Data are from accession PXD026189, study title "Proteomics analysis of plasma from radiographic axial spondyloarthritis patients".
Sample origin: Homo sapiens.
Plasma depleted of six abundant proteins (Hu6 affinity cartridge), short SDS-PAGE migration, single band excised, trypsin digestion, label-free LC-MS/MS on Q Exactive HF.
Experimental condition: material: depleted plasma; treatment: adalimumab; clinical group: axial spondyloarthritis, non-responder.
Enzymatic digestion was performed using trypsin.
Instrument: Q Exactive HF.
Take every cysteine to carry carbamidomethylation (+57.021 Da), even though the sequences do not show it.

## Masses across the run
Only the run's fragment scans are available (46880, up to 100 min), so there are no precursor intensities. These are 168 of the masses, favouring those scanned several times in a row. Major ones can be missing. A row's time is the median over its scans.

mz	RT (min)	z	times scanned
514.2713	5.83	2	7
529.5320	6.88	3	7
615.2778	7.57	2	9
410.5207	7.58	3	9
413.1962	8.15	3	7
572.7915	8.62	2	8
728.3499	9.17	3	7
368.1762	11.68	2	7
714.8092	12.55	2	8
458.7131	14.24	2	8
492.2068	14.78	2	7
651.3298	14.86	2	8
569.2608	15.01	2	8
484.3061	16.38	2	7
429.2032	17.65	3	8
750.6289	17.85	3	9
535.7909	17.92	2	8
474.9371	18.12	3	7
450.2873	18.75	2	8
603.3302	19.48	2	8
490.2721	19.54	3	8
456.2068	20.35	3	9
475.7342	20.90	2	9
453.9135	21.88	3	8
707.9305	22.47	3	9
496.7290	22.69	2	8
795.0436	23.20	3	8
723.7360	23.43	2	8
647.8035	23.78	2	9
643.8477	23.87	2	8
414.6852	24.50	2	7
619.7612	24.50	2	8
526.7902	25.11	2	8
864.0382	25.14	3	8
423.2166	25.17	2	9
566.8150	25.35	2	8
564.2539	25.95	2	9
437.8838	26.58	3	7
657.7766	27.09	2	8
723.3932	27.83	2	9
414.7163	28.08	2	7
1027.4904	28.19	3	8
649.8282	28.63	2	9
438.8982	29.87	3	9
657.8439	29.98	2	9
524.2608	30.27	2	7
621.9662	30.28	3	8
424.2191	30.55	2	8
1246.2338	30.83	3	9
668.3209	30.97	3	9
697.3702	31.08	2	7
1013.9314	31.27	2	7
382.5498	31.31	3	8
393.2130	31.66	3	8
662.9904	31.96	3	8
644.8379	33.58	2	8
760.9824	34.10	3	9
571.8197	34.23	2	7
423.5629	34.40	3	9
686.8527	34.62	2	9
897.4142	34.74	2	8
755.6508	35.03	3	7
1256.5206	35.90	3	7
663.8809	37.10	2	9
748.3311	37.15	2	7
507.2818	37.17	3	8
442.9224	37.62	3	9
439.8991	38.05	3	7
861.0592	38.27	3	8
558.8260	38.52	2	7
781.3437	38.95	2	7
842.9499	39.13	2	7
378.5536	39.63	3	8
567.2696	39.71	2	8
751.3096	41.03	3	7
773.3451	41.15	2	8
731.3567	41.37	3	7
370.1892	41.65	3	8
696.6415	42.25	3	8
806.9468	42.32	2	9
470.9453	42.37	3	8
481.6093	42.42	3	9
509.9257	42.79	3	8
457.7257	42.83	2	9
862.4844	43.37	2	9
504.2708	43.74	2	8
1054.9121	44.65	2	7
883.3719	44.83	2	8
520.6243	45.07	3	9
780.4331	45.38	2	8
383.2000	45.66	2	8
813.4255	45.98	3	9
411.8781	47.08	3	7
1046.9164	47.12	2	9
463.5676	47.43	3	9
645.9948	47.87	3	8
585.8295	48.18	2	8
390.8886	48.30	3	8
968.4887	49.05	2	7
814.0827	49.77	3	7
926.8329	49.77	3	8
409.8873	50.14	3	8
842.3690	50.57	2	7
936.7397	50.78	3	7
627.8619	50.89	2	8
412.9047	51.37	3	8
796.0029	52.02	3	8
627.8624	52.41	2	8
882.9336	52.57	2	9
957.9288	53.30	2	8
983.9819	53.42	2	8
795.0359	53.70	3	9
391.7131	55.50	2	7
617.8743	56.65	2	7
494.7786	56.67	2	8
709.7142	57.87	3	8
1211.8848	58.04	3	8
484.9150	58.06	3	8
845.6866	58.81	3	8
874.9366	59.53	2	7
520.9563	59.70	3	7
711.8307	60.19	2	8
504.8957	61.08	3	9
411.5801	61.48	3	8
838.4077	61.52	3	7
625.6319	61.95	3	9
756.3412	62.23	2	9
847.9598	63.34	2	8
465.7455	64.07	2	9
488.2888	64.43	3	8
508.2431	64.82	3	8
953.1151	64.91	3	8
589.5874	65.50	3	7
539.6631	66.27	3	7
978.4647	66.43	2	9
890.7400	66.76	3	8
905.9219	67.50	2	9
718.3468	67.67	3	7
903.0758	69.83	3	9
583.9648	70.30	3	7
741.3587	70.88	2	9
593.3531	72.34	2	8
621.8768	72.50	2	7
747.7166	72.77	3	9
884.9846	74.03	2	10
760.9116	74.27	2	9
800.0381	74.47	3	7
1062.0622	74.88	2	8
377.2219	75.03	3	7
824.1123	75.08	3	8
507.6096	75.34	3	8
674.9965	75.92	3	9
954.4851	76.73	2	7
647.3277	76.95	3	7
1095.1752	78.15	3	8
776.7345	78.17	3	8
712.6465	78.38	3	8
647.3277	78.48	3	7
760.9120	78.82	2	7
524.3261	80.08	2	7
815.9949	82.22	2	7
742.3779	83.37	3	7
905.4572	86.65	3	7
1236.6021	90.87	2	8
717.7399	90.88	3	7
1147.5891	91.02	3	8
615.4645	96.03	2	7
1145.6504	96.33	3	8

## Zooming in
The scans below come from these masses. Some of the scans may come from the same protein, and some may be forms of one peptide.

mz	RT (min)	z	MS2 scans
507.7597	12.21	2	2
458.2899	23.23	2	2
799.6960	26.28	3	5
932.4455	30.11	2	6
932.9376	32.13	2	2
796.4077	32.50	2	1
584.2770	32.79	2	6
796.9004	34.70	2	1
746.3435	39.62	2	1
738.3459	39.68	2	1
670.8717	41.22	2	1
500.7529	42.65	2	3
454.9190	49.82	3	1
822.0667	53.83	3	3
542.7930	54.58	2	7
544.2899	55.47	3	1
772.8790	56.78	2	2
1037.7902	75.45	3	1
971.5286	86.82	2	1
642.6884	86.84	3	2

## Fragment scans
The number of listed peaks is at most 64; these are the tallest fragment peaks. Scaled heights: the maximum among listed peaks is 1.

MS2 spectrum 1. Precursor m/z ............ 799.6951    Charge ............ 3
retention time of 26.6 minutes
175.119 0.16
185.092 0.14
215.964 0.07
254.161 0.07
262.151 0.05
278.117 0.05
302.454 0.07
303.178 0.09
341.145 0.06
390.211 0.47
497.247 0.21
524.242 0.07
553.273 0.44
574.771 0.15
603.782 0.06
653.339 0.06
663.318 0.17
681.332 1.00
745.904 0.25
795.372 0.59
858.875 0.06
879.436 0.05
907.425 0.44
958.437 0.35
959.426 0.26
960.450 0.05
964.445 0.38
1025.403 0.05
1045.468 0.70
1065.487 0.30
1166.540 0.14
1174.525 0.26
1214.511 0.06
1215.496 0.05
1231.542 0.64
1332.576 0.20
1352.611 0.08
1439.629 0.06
Putative IDs:
1. RPGGEPSPEGTTGQ[Deamidated]SYNQYSQR (almost certain, 98%)
Marked peaks:
y_1: 175.119
int PS: 185.092
b_2: 254.161
y_2: 303.178
int PGGE: 341.145
y_3: 390.211
b_5: 497.247
b_11-H2O²⁺: 524.242
y_4: 553.273
b_12-H2O²⁺: 574.771
a_7: 653.339
b_7-H2O: 663.318
b_7: 681.332
y_6: 795.372
b_17²⁺: 858.875
a_9: 879.436
b_9: 907.425
y_7: 958.437
b_10: 964.445
y_8: 1045.468
b_11: 1065.487
b_12: 1166.540
y_9: 1174.525
y_10-NH3: 1214.511
y_10: 1231.542
y_11: 1332.576
b_14: 1352.611
b_15: 1439.629

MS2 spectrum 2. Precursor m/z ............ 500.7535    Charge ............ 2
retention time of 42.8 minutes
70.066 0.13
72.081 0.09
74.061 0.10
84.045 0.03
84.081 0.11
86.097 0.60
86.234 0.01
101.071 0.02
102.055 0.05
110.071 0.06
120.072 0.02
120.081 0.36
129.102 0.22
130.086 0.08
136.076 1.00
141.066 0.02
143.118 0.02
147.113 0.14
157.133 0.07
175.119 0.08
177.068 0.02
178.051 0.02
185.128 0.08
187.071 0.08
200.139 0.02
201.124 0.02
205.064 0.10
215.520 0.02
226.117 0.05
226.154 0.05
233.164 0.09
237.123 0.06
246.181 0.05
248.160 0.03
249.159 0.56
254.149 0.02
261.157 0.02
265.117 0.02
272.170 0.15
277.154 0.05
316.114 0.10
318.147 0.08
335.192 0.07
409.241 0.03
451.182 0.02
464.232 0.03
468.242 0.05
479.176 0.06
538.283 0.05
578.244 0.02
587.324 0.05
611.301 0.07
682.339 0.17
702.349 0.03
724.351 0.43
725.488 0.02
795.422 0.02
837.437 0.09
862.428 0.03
Putative IDs:
1. YLGEEYVK (almost certain, 99%)
Marked peaks:
immonium V: 72.081
immonium E-H2O: 84.045
immonium K-NH3: 84.081
immonium L/I: 86.097
immonium E: 102.055
y_1-H2O: 129.102
y_1-NH3: 130.086
immonium Y: 136.076
y_1: 147.113
int GE: 187.071
y_2: 246.181
a_2: 249.159
b_2: 277.154
int GEE: 316.114
y_3: 409.241
int GEEY: 479.176
y_4: 538.283
y_6: 724.351
y_7: 837.437

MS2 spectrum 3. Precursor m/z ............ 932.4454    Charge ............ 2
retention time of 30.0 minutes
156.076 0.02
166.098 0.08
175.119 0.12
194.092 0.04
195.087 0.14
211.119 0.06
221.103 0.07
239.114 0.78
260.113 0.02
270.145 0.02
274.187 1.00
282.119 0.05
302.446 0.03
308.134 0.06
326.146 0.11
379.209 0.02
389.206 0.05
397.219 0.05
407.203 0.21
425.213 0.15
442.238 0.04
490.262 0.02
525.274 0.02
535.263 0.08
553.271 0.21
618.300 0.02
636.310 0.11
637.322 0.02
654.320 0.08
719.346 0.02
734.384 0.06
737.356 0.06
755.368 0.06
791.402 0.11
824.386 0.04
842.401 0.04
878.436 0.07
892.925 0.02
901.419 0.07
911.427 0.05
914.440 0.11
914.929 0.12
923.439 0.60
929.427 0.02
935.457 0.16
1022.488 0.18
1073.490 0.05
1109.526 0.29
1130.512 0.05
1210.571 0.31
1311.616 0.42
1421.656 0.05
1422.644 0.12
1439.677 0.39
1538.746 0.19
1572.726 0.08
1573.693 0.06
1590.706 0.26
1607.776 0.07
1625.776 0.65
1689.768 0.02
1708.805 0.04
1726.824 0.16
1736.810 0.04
Putative IDs:
1. HTSVQTTSSGSGPFTDVR (almost certain, 99%)
Marked peaks:
y_1: 175.119
a_2: 211.119
b_2-H2O: 221.103
b_2: 239.114
y_2: 274.187
b_3-H2O: 308.134
b_3: 326.146
a_4: 397.219
b_4-H2O: 407.203
b_4: 425.213
y_4: 490.262
a_5: 525.274
b_5-H2O: 535.263
b_5: 553.271
b_6-H2O: 636.310
b_6: 654.320
y_6: 734.384
b_7-H2O: 737.356
b_7: 755.368
y_7: 791.402
b_8-H2O: 824.386
b_8: 842.401
y_8: 878.436
b_9-H2O: 911.427
precursor-H2O²⁺: 923.439
b_9: 929.427
y_9: 935.457
y_10: 1022.488
b_11: 1073.490
y_11: 1109.526
b_12: 1130.512
y_12: 1210.571
y_13: 1311.616
y_14-H2O: 1421.656
y_14-NH3: 1422.644
y_14: 1439.677
y_15: 1538.746
b_16: 1590.706
y_16-H2O: 1607.776
y_16: 1625.776
b_17: 1689.768
y_17-H2O: 1708.805
y_17: 1726.824

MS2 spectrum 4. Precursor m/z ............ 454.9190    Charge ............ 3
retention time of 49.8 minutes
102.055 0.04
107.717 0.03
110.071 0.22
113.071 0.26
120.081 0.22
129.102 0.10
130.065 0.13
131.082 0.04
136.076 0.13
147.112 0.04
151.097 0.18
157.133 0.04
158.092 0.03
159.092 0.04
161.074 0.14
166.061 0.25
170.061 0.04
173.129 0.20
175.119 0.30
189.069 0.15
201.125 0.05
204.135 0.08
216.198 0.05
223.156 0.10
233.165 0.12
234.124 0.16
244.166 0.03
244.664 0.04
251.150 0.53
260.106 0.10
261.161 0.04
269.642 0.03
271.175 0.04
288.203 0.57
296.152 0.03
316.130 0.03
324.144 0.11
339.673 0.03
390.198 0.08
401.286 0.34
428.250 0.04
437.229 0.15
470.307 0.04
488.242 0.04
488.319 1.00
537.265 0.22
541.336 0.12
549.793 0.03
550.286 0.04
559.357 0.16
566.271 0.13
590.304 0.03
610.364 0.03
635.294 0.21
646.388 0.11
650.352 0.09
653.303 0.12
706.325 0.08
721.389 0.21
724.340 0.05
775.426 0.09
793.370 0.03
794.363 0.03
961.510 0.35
Putative IDs: not identified

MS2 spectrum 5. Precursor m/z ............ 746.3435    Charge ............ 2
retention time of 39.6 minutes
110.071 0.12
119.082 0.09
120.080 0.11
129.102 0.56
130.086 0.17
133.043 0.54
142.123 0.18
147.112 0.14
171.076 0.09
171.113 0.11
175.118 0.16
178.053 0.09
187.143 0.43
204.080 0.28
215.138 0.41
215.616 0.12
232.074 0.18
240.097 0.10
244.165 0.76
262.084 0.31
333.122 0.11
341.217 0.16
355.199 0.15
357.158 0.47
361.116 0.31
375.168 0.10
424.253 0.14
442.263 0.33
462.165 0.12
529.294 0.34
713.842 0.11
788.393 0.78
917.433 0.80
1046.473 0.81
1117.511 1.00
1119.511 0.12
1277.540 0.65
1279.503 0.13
Putative IDs:
1. ITCAEEGW[Oxidation]SPTPK (more likely than not, 75%)
2. something unlisted (less likely, 25%)
Marked peaks:
y_1-H2O: 129.102
y_1-NH3: 130.086
immonium C(cam): 133.043
y_1: 147.112
a_2: 187.143
int CA-CO: 204.080
b_2: 215.138
int CA: 232.074
y_2: 244.165
int TC: 262.084
int TCA: 333.122
b_3-H2O: 357.158
int CAE: 361.116
b_3: 375.168
y_4-H2O: 424.253
y_4: 442.263
int TCAE: 462.165
y_5: 529.294
y_7: 788.393
y_8: 917.433
y_9: 1046.473
y_10: 1117.511
y_11: 1277.540

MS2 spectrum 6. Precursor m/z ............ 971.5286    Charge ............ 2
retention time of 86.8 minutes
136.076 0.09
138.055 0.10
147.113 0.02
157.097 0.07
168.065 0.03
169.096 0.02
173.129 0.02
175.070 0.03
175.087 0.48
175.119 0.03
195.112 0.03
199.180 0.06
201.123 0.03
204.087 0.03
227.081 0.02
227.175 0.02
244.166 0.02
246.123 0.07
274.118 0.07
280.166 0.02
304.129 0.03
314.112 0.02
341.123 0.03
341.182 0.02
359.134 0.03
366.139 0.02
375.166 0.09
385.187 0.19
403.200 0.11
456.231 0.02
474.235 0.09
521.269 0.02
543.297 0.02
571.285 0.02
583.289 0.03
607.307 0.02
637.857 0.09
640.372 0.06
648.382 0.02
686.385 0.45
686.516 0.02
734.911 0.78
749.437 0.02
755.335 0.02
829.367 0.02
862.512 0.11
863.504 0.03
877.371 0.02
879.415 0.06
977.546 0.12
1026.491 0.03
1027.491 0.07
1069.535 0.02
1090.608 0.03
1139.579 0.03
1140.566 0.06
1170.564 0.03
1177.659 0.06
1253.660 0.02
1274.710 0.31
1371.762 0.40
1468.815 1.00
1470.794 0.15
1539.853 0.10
Putative IDs:
1. VTW[Oxidation]APPPSIDLTNFLVR (highly likely, 90%)
Marked peaks:
int AP: 169.096
a_2: 173.129
y_1: 175.119
int PP: 195.112
b_2: 201.123
int W[Oxidation]A-CO: 246.123
int W[Oxidation]A: 274.118
int TW[Oxidation]: 304.129
int TW[Oxidation]A: 375.166
b_3-H2O: 385.187
b_3: 403.200
b_4: 474.235
b_5: 571.285
int PPPSID: 607.307
y_11²⁺: 637.857
y_5: 648.382
y_12²⁺: 686.385
y_13²⁺: 734.911
y_6: 749.437
y_7: 862.512
y_8: 977.546
y_10: 1177.659
y_11: 1274.710
y_12: 1371.762
y_13: 1468.815
y_14: 1539.853

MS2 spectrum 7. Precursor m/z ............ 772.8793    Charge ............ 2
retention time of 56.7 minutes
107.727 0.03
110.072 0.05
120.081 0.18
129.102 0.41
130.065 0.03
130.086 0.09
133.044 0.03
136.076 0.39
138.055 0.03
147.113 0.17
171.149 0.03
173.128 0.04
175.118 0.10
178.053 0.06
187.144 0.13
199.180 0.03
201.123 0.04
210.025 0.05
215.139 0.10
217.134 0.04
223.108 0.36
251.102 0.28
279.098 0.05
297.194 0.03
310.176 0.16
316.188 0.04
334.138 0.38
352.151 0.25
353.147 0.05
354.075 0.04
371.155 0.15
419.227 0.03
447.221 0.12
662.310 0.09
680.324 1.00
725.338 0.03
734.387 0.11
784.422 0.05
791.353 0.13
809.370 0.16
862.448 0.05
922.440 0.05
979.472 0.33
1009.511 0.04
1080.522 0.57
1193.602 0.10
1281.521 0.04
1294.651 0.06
Putative IDs:
1. SYTITGLQ[Deamidated]PGTDYK (almost certain, 99%)
Marked peaks:
y_1-H2O: 129.102
y_1-NH3: 130.086
immonium Y: 136.076
y_1: 147.113
int TI-CO: 187.144
int TI: 215.139
a_2: 223.108
b_2: 251.102
int DY: 279.098
y_2: 310.176
int TIT: 316.188
b_3-H2O: 334.138
b_3: 352.151
int PGTD: 371.155
b_4-H2O: 447.221
y_6-H2O: 662.310
y_6: 680.324
y_7-H2O: 791.353
y_7: 809.370
y_9: 979.472
y_10: 1080.522
y_11: 1193.602
y_12: 1294.651

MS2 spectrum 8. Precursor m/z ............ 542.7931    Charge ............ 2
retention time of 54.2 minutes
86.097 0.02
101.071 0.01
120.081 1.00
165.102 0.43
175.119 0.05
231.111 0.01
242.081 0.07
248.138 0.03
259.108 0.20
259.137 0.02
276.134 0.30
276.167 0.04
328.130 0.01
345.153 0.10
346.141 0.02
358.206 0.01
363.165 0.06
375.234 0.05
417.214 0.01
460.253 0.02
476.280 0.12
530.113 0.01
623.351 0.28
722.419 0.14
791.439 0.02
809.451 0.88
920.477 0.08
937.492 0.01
Putative IDs:
1. FQSVFTVTR (almost certain, 99%)
Marked peaks:
immonium Q: 101.071
immonium F: 120.081
y_1: 175.119
a_2: 248.138
b_2-NH3: 259.108
y_2-NH3: 259.137
b_2: 276.134
y_2: 276.167
b_3-H2O: 345.153
b_3-NH3: 346.141
y_3-NH3: 358.206
b_3: 363.165
y_3: 375.234
y_8-H2O²⁺: 460.253
y_4: 476.280
y_5: 623.351
y_6: 722.419
y_7-H2O: 791.439
y_7: 809.451
y_8-NH3: 920.477

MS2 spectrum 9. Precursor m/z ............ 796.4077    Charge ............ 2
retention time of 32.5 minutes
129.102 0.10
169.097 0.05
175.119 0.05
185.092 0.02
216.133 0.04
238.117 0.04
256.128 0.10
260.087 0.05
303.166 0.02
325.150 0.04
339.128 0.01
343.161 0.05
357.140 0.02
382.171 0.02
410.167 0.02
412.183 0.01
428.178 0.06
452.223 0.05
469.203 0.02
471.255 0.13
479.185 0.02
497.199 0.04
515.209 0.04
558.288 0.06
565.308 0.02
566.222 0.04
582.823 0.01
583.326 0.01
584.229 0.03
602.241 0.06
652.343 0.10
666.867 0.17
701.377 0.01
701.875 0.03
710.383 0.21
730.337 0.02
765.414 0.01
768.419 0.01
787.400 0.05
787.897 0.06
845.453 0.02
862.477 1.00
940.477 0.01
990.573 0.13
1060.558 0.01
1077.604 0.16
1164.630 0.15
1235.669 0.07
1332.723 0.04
Putative IDs:
1. GDSPASSKPISINYR (almost certain, 99%)
Marked peaks:
int PA: 169.097
y_1: 175.119
int SP: 185.092
int SK: 216.133
int SPA-H2O: 238.117
int SPA: 256.128
b_3: 260.087
int SSK: 303.166
b_4-H2O: 339.128
int SPAS: 343.161
b_4: 357.140
b_5-H2O: 410.167
b_5: 428.178
y_3: 452.223
int PASSK: 471.255
b_6-H2O: 497.199
b_6: 515.209
y_4: 565.308
y_10²⁺: 582.823
y_10²⁺+i: 583.326
b_7-H2O: 584.229
b_7: 602.241
y_5: 652.343
y_12²⁺: 666.867
y_13-H2O²⁺: 701.377
y_13-NH3²⁺: 701.875
y_13²⁺: 710.383
b_8: 730.337
precursor-H2O²⁺: 787.400
precursor-NH3²⁺: 787.897
y_7-NH3: 845.453
y_7: 862.477
b_10: 940.477
y_8: 990.573
y_9: 1077.604
y_10: 1164.630
y_11: 1235.669
y_12: 1332.723

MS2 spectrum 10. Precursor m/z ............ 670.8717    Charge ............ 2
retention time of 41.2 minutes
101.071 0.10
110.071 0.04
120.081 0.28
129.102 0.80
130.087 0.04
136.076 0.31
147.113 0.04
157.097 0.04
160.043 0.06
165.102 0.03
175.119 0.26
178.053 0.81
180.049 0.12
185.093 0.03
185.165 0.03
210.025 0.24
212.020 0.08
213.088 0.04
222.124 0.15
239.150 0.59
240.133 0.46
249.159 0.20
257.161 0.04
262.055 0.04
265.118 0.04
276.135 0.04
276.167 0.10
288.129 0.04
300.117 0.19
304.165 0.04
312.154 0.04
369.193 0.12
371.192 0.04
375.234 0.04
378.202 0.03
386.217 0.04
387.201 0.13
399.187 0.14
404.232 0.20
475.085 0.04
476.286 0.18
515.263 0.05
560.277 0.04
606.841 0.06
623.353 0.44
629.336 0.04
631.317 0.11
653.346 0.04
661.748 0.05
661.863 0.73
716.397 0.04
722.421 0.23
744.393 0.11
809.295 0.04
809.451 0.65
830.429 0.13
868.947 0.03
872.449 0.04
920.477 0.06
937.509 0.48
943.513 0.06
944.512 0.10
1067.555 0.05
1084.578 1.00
Relative to scan 8, the neutral mass is about 256.16 Da heavier. Recurring here: that scan's y_1, y_2, y_3, y_4, y_5, y_6 and y_7.
Putative IDs:
1. QKFQSVFTVTR (almost certain, 99%)
Marked peaks:
a_1: 101.071
immonium F: 120.081
y_1: 175.119
b_2-H2O: 239.150
b_2-NH3: 240.133
b_2: 257.161
int FQ: 276.135
y_2: 276.167
y_3: 375.234
b_3-H2O: 386.217
b_3-NH3: 387.201
b_3: 404.232
y_4: 476.286
b_4-NH3: 515.263
y_10²⁺: 606.841
y_5: 623.353
precursor-H2O²⁺: 661.863
y_6: 722.421
y_7: 809.451
y_8-NH3: 920.477
y_8: 937.509
y_9-NH3: 1067.555
y_9: 1084.578

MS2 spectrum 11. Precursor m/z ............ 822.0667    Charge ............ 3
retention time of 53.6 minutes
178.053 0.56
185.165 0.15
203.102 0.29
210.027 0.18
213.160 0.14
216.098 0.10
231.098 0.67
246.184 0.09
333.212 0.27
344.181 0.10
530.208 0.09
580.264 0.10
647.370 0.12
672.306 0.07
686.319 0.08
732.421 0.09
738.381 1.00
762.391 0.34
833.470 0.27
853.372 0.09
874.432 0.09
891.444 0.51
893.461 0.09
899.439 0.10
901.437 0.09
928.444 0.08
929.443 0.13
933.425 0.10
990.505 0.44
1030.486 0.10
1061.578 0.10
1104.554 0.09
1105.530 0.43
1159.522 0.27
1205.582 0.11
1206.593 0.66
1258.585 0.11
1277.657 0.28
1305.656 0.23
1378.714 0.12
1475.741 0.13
Putative IDs:
1. TEIDKPSQMQ[Deamidated]VTDVQ[Deamidated]DNSISVK (highly likely, 95%)
Marked peaks:
a_2: 203.102
int SQ: 216.098
b_2: 231.098
y_2: 246.184
y_3: 333.212
b_3: 344.181
b_10²⁺: 580.264
y_6: 647.370
y_7: 762.391
y_8-NH3: 874.432
y_8: 891.444
b_8: 899.439
y_9: 990.505
b_9: 1030.486
y_10: 1105.530
b_10: 1159.522
y_11: 1206.593
b_11: 1258.585
y_12: 1305.656

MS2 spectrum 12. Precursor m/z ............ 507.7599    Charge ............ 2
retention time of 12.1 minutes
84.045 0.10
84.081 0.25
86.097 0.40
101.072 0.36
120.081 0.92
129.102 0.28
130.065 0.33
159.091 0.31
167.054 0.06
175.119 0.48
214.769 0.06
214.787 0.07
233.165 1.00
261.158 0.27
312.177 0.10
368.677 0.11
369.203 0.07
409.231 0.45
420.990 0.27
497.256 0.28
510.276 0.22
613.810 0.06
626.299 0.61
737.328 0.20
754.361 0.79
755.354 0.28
Putative IDs:
1. FLQEQGHR (almost certain, 99%)
Marked peaks:
immonium E-H2O: 84.045
immonium L/I: 86.097
immonium Q: 101.072
immonium F: 120.081
y_1: 175.119
a_2: 233.165
b_2: 261.158
y_2: 312.177
y_6-H2O²⁺: 368.677
y_3: 369.203
y_4: 497.256
y_5: 626.299
y_6-NH3: 737.328
y_6: 754.361

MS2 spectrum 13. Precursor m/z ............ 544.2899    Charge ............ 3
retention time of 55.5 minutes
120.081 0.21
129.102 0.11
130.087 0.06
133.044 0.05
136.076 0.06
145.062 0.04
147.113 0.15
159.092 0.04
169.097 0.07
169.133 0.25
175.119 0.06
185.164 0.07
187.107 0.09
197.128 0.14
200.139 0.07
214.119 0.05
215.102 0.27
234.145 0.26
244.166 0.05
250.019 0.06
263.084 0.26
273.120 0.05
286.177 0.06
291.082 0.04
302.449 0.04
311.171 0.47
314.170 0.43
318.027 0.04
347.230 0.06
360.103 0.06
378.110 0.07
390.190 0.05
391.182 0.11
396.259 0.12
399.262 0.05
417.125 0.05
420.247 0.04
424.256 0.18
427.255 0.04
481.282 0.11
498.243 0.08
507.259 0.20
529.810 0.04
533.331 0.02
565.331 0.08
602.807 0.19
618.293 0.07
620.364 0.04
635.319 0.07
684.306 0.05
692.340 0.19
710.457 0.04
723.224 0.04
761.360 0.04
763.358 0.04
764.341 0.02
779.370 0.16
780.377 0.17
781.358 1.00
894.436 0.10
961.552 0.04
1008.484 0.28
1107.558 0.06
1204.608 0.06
Putative IDs:
1. VDVIPVNLPGEHGQ[Deamidated]R (highly likely, 95%)
Marked peaks:
y_1: 175.119
a_2: 187.107
b_2: 215.102
a_3: 286.177
int PVN: 311.171
b_3: 314.170
y_7²⁺: 391.182
a_4: 399.262
int IPVN: 424.256
b_4: 427.255
y_4: 498.243
y_11²⁺: 602.807
y_6: 684.306
y_7: 781.358
y_8: 894.436
y_9: 1008.484
y_10: 1107.558
y_11: 1204.608

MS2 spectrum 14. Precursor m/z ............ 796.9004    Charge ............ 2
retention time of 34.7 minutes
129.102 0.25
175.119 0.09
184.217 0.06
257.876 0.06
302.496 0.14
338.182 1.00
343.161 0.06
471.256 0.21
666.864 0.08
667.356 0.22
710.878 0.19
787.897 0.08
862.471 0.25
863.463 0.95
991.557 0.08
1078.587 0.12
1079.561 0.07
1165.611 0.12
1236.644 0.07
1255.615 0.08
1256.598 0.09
Compared with scan 9, the neutral mass is about 0.99 Da heavier. Recurring here: scan 9's y_1. Shifted by that mass: that scan's y_7 to 863.463, y_8 to 991.557, y_9 to 1078.587, y_10 to 1165.611, y_11 to 1236.644.
Putative IDs:
1. GDSPASSKPISIN[Deamidated]YR (almost certain, 99%)
Marked peaks:
y_1: 175.119
y_2: 338.182
int SPAS: 343.161
int PASSK: 471.256
y_12²⁺: 667.356
y_13²⁺: 710.878
precursor-H2O²⁺: 787.897
y_7: 863.463
y_8: 991.557
y_9: 1078.587
y_10: 1165.611
y_11: 1236.644
b_13: 1255.615

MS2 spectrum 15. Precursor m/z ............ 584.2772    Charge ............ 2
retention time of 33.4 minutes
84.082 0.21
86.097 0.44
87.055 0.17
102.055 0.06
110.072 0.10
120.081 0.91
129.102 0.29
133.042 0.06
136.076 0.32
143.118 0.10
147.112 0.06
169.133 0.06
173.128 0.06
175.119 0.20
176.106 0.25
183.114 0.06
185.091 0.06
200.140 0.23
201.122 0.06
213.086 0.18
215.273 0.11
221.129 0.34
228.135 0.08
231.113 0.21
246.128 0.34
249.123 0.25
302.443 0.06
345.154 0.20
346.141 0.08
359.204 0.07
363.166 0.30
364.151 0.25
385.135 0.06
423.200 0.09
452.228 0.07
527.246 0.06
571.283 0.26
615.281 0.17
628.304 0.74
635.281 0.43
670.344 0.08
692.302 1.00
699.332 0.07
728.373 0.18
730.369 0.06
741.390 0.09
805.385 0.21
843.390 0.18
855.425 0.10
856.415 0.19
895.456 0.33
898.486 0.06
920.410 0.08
Putative IDs:
1. FTNIGPDTM[Oxidation]R (almost certain, 99%)
Marked peaks:
immonium L/I: 86.097
immonium N: 87.055
immonium F: 120.081
y_1: 175.119
int PD-CO: 185.091
int NI-CO: 200.140
int PD: 213.086
a_2: 221.129
int NI: 228.135
b_2-H2O: 231.113
b_2: 249.123
b_3-H2O: 345.154
b_3-NH3: 346.141
y_3-CH4SO: 359.204
b_3: 363.166
y_3: 423.200
y_5-CH4SO: 571.283
y_6-CH4SO: 628.304
y_5: 635.281
y_6: 692.302
y_7-CH4SO: 741.390
y_7: 805.385
y_8-CH4SO: 855.425

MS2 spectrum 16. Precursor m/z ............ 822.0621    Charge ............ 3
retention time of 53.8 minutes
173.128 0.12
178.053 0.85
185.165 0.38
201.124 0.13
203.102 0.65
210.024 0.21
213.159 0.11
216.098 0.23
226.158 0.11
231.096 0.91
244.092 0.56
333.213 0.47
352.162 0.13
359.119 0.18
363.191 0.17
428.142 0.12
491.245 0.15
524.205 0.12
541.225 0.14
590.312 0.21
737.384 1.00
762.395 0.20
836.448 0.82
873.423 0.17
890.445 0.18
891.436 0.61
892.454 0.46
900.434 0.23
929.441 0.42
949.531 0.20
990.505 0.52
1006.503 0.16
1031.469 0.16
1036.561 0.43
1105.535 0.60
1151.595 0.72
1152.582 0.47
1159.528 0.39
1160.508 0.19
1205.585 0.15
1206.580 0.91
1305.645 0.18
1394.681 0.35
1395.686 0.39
Same precursor as scan 11 and at about the same time. A modification may sit on another residue here, which would move the fragments between the two sites. The peaks in common include that scan's b_10, y_3, y_7, y_8, y_9, y_10, y_11 and y_12.
Putative IDs:
1. TEIDKPSQ[Deamidated]MQVTDVQ[Deamidated]DNSISVK (more likely than not, 80%)
2. something unlisted (less likely, 20%)
Marked peaks:
a_2: 203.102
b_2: 231.096
y_3: 333.213
int Q[Deamidated]DN: 359.119
y_7: 762.395
y_8-H2O: 873.423
y_8: 891.436
b_8: 900.434
y_9: 990.505
b_9: 1031.469
y_10: 1105.535
b_10: 1159.528
y_11: 1206.580
y_12: 1305.645

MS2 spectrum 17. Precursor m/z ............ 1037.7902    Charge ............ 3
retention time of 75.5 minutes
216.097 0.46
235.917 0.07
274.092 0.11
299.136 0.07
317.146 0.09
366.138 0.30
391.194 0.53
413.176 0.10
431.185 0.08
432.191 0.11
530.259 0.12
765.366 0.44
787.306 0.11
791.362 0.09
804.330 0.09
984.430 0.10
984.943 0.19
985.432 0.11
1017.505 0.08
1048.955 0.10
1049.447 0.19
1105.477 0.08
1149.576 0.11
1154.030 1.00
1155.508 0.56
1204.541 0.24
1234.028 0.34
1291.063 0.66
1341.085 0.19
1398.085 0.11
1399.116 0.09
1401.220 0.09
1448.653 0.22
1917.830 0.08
Putative IDs:
1. TNTNVNCPIECFMPLDVQADREDSRE at M+1 (more likely than not, 70%)
2. TNTNVN[Deamidated]CPIECFMPLDVQADREDSRE (less likely, 15%)
3. something unlisted (less likely, 15%)
Marked peaks (best match):
b_2: 216.097
b_3-H2O: 299.136
b_3: 317.146
y_3: 391.194
b_4-H2O: 413.176
b_4: 431.185
b_5: 530.259
y_13²⁺: 765.366
b_7-NH3: 787.306
y_6: 791.362
b_7: 804.330
y_16²⁺: 984.430
y_17²⁺: 1048.955
y_17²⁺+i: 1049.447
y_9: 1105.477
y_19²⁺: 1154.030
y_10: 1204.541
y_20²⁺: 1234.028
y_21²⁺: 1291.063

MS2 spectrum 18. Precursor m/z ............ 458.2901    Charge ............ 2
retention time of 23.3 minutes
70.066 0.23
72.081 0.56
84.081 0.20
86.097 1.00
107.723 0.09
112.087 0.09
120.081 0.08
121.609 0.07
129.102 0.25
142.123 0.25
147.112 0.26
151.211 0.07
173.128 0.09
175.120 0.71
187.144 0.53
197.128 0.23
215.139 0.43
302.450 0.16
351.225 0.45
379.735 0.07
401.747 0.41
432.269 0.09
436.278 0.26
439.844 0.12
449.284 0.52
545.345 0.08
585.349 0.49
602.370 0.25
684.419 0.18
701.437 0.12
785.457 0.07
Putative IDs:
1. LTVGLTRR (almost certain, 99%)
Marked peaks:
immonium V: 72.081
immonium L/I: 86.097
immonium R-NH3: 112.087
y_1: 175.120
a_2: 187.144
b_2-H2O: 197.128
b_2: 215.139
y_6²⁺: 351.225
y_7²⁺: 401.747
y_3: 432.269
precursor-H2O²⁺: 449.284
y_4: 545.345
b_6: 585.349
y_5: 602.370
y_6-NH3: 684.419
y_6: 701.437
y_7-NH3: 785.457

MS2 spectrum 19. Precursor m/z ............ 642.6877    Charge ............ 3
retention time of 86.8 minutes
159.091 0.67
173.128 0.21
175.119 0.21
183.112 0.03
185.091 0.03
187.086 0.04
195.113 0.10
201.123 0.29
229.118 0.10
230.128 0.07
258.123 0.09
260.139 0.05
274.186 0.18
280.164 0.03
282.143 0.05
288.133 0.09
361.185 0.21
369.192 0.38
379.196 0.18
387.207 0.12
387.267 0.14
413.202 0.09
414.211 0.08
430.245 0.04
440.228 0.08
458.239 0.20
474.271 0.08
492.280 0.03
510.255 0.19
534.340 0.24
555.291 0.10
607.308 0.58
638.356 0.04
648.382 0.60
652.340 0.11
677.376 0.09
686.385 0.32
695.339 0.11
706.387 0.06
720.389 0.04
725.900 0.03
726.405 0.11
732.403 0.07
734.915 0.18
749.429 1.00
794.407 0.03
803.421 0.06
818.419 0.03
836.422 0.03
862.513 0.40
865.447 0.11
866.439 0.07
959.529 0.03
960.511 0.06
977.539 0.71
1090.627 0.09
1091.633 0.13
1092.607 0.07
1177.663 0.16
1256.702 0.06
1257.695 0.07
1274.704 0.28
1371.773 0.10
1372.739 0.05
Compared with scan 6, the neutral mass is about 16.00 Da lighter. Shared peaks include scan 6's y_6, y_7, y_8, y_10, y_11, y_12, y_12²⁺ and y_13²⁺. Shifted by that mass: scan 6's b_3 to 387.207, b_4 to 458.239, b_5 to 555.291.
Putative IDs:
1. VTWAPPPSIDLTNFLVR (almost certain, 99%)
Marked peaks:
immonium W: 159.091
a_2: 173.128
y_1: 175.119
b_2-H2O: 183.112
int PS: 185.091
int PP: 195.113
b_2: 201.123
int ID: 229.118
int WA-CO: 230.128
int WA: 258.123
int TW-CO: 260.139
y_2: 274.186
int PPS: 282.143
int TW: 288.133
b_3-H2O: 369.192
int PPPS: 379.196
b_3: 387.207
y_3: 387.267
int PSID: 413.202
a_4: 430.245
b_4-H2O: 440.228
b_4: 458.239
int NFLV: 474.271
int PPPSI: 492.280
int PPSID: 510.255
y_4: 534.340
b_5: 555.291
int PPPSID: 607.308
y_5: 648.382
b_6: 652.340
y_12-H2O²⁺: 677.376
y_12²⁺: 686.385
y_13-H2O²⁺: 725.900
y_13-NH3²⁺: 726.405
y_6-NH3: 732.403
y_13²⁺: 734.915
y_6: 749.429
b_8-H2O: 818.419
b_8: 836.422
y_7: 862.513
y_8-H2O: 959.529
y_8-NH3: 960.511
y_8: 977.539
y_9: 1090.627
y_10: 1177.663
y_11-H2O: 1256.702
y_11-NH3: 1257.695
y_11: 1274.704
y_12: 1371.773

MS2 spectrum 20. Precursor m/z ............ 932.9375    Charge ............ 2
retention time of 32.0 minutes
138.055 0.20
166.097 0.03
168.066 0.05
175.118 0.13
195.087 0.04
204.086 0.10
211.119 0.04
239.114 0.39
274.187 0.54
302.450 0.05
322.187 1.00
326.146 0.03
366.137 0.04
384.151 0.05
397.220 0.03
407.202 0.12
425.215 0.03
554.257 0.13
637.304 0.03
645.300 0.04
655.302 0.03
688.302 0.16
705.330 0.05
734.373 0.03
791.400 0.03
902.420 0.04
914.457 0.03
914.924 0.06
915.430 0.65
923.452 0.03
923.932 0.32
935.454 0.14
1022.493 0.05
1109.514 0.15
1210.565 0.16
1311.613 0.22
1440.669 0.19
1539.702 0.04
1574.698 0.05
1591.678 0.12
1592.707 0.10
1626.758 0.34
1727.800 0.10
Compared with scan 3, this peptide measures about 0.98 Da heavier. Recurring here: scan 3's y_2, y_6, y_7, y_9, y_10, y_11, y_12 and y_13. Moved by the same mass: scan 3's b_5 to 554.257, b_6 to 655.302, b_16 to 1591.678, y_14 to 1440.669, y_15 to 1539.702.
Putative IDs:
1. HTSVQ[Deamidated]TTSSGSGPFTDVR (almost certain, 99%)
Marked peaks:
y_1: 175.118
a_2: 211.119
b_2: 239.114
y_2: 274.187
b_3: 326.146
a_4: 397.220
b_4-H2O: 407.202
b_4: 425.215
b_5: 554.257
b_6: 655.302
b_14²⁺: 688.302
y_6: 734.373
y_7: 791.400
precursor-H2O²⁺: 923.932
y_9: 935.454
y_10: 1022.493
y_11: 1109.514
y_12: 1210.565
y_13: 1311.613
y_14: 1440.669
y_15: 1539.702
b_16: 1591.678
y_16: 1626.758
y_17: 1727.800

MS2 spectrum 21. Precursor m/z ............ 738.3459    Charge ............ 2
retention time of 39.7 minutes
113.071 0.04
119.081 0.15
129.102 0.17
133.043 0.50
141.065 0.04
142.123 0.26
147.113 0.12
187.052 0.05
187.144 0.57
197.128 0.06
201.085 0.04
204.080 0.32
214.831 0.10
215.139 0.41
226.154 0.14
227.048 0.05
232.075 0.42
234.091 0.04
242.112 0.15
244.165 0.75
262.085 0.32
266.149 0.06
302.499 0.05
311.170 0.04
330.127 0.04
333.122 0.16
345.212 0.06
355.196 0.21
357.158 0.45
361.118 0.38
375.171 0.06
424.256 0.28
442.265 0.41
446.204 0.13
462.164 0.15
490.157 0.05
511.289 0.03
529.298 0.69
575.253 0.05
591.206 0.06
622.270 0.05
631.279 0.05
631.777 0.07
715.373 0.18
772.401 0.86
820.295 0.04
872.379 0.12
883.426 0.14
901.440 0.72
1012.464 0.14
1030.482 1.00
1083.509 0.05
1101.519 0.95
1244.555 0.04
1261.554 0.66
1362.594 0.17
Putative IDs:
1. ITCAEEGWSPTPK (almost certain, 99%)
Marked peaks:
y_1-H2O: 129.102
immonium C(cam): 133.043
y_1: 147.113
a_2: 187.144
b_2-H2O: 197.128
int AE: 201.085
int CA-CO: 204.080
b_2: 215.139
y_2-H2O: 226.154
int CA: 232.075
int TC-CO: 234.091
y_2: 244.165
int TC: 262.085
int AEE: 330.127
int TCA: 333.122
y_3: 345.212
b_3-H2O: 357.158
int CAE: 361.118
b_3: 375.171
y_4-H2O: 424.256
y_4: 442.265
b_4: 446.204
int TCAE: 462.164
int CAEE: 490.157
y_5-H2O: 511.289
y_5: 529.298
b_5: 575.253
y_11-H2O²⁺: 622.270
y_11²⁺: 631.279
y_11²⁺+i: 631.777
y_6: 715.373
y_7: 772.401
y_8-H2O: 883.426
y_8: 901.440
y_9-H2O: 1012.464
y_9: 1030.482
y_10-H2O: 1083.509
y_10: 1101.519
y_11: 1261.554
y_12: 1362.594

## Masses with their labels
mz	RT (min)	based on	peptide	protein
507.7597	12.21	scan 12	FLQEQGHR	C8G
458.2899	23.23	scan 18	LTVGLTRR	FN1
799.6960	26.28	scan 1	RPGGEPSPEGTTGQ[Deamidated]SYNQYSQR	FN1
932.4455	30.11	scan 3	HTSVQTTSSGSGPFTDVR	FN1
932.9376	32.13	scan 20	HTSVQ[Deamidated]TTSSGSGPFTDVR	FN1
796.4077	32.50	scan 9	GDSPASSKPISINYR	FN1
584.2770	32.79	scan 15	FTNIGPDTM[Oxidation]R	FN1
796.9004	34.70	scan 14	GDSPASSKPISIN[Deamidated]YR	FN1
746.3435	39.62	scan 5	ITCAEEGW[Oxidation]SPTPK (uncertain)	CFHR2, if the peptide is right
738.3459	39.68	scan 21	ITCAEEGWSPTPK	CFHR2
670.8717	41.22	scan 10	QKFQSVFTVTR	C1QC
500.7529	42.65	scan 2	YLGEEYVK	TF
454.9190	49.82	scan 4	unlabelled	-
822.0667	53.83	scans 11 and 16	TEIDKPSQMQ[Deamidated]VTDVQ[Deamidated]DNSISVK	FN1
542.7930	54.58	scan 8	FQSVFTVTR	C1QC
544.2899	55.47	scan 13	VDVIPVNLPGEHGQ[Deamidated]R	FN1
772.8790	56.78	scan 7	SYTITGLQ[Deamidated]PGTDYK	FN1
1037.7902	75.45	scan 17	TNTNVNCPIECFMPLDVQADREDSRE at M+1 (uncertain)	FN1
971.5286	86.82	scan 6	VTW[Oxidation]APPPSIDLTNFLVR	FN1
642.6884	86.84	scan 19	VTWAPPPSIDLTNFLVR	FN1

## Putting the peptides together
- Scans 1, 3, 6, 7, 9, 11, 13, 14, 15, 17, 18, 19 and 20: 10 peptides of Fibronectin (FN1, P02751). These scans cover residues 273-290, 939-953, 1029-1036, 1366-1392, 1616-1652, 1958-1971, 2426-2447 and 2452-2477 of its 2477 residues. Scan 16 may belong here too.
- Scans 8 and 10: 2 peptides of Complement C1q subcomponent subunit C (C1QC, P02747). These scans cover residues 116-126 of its 245 residues.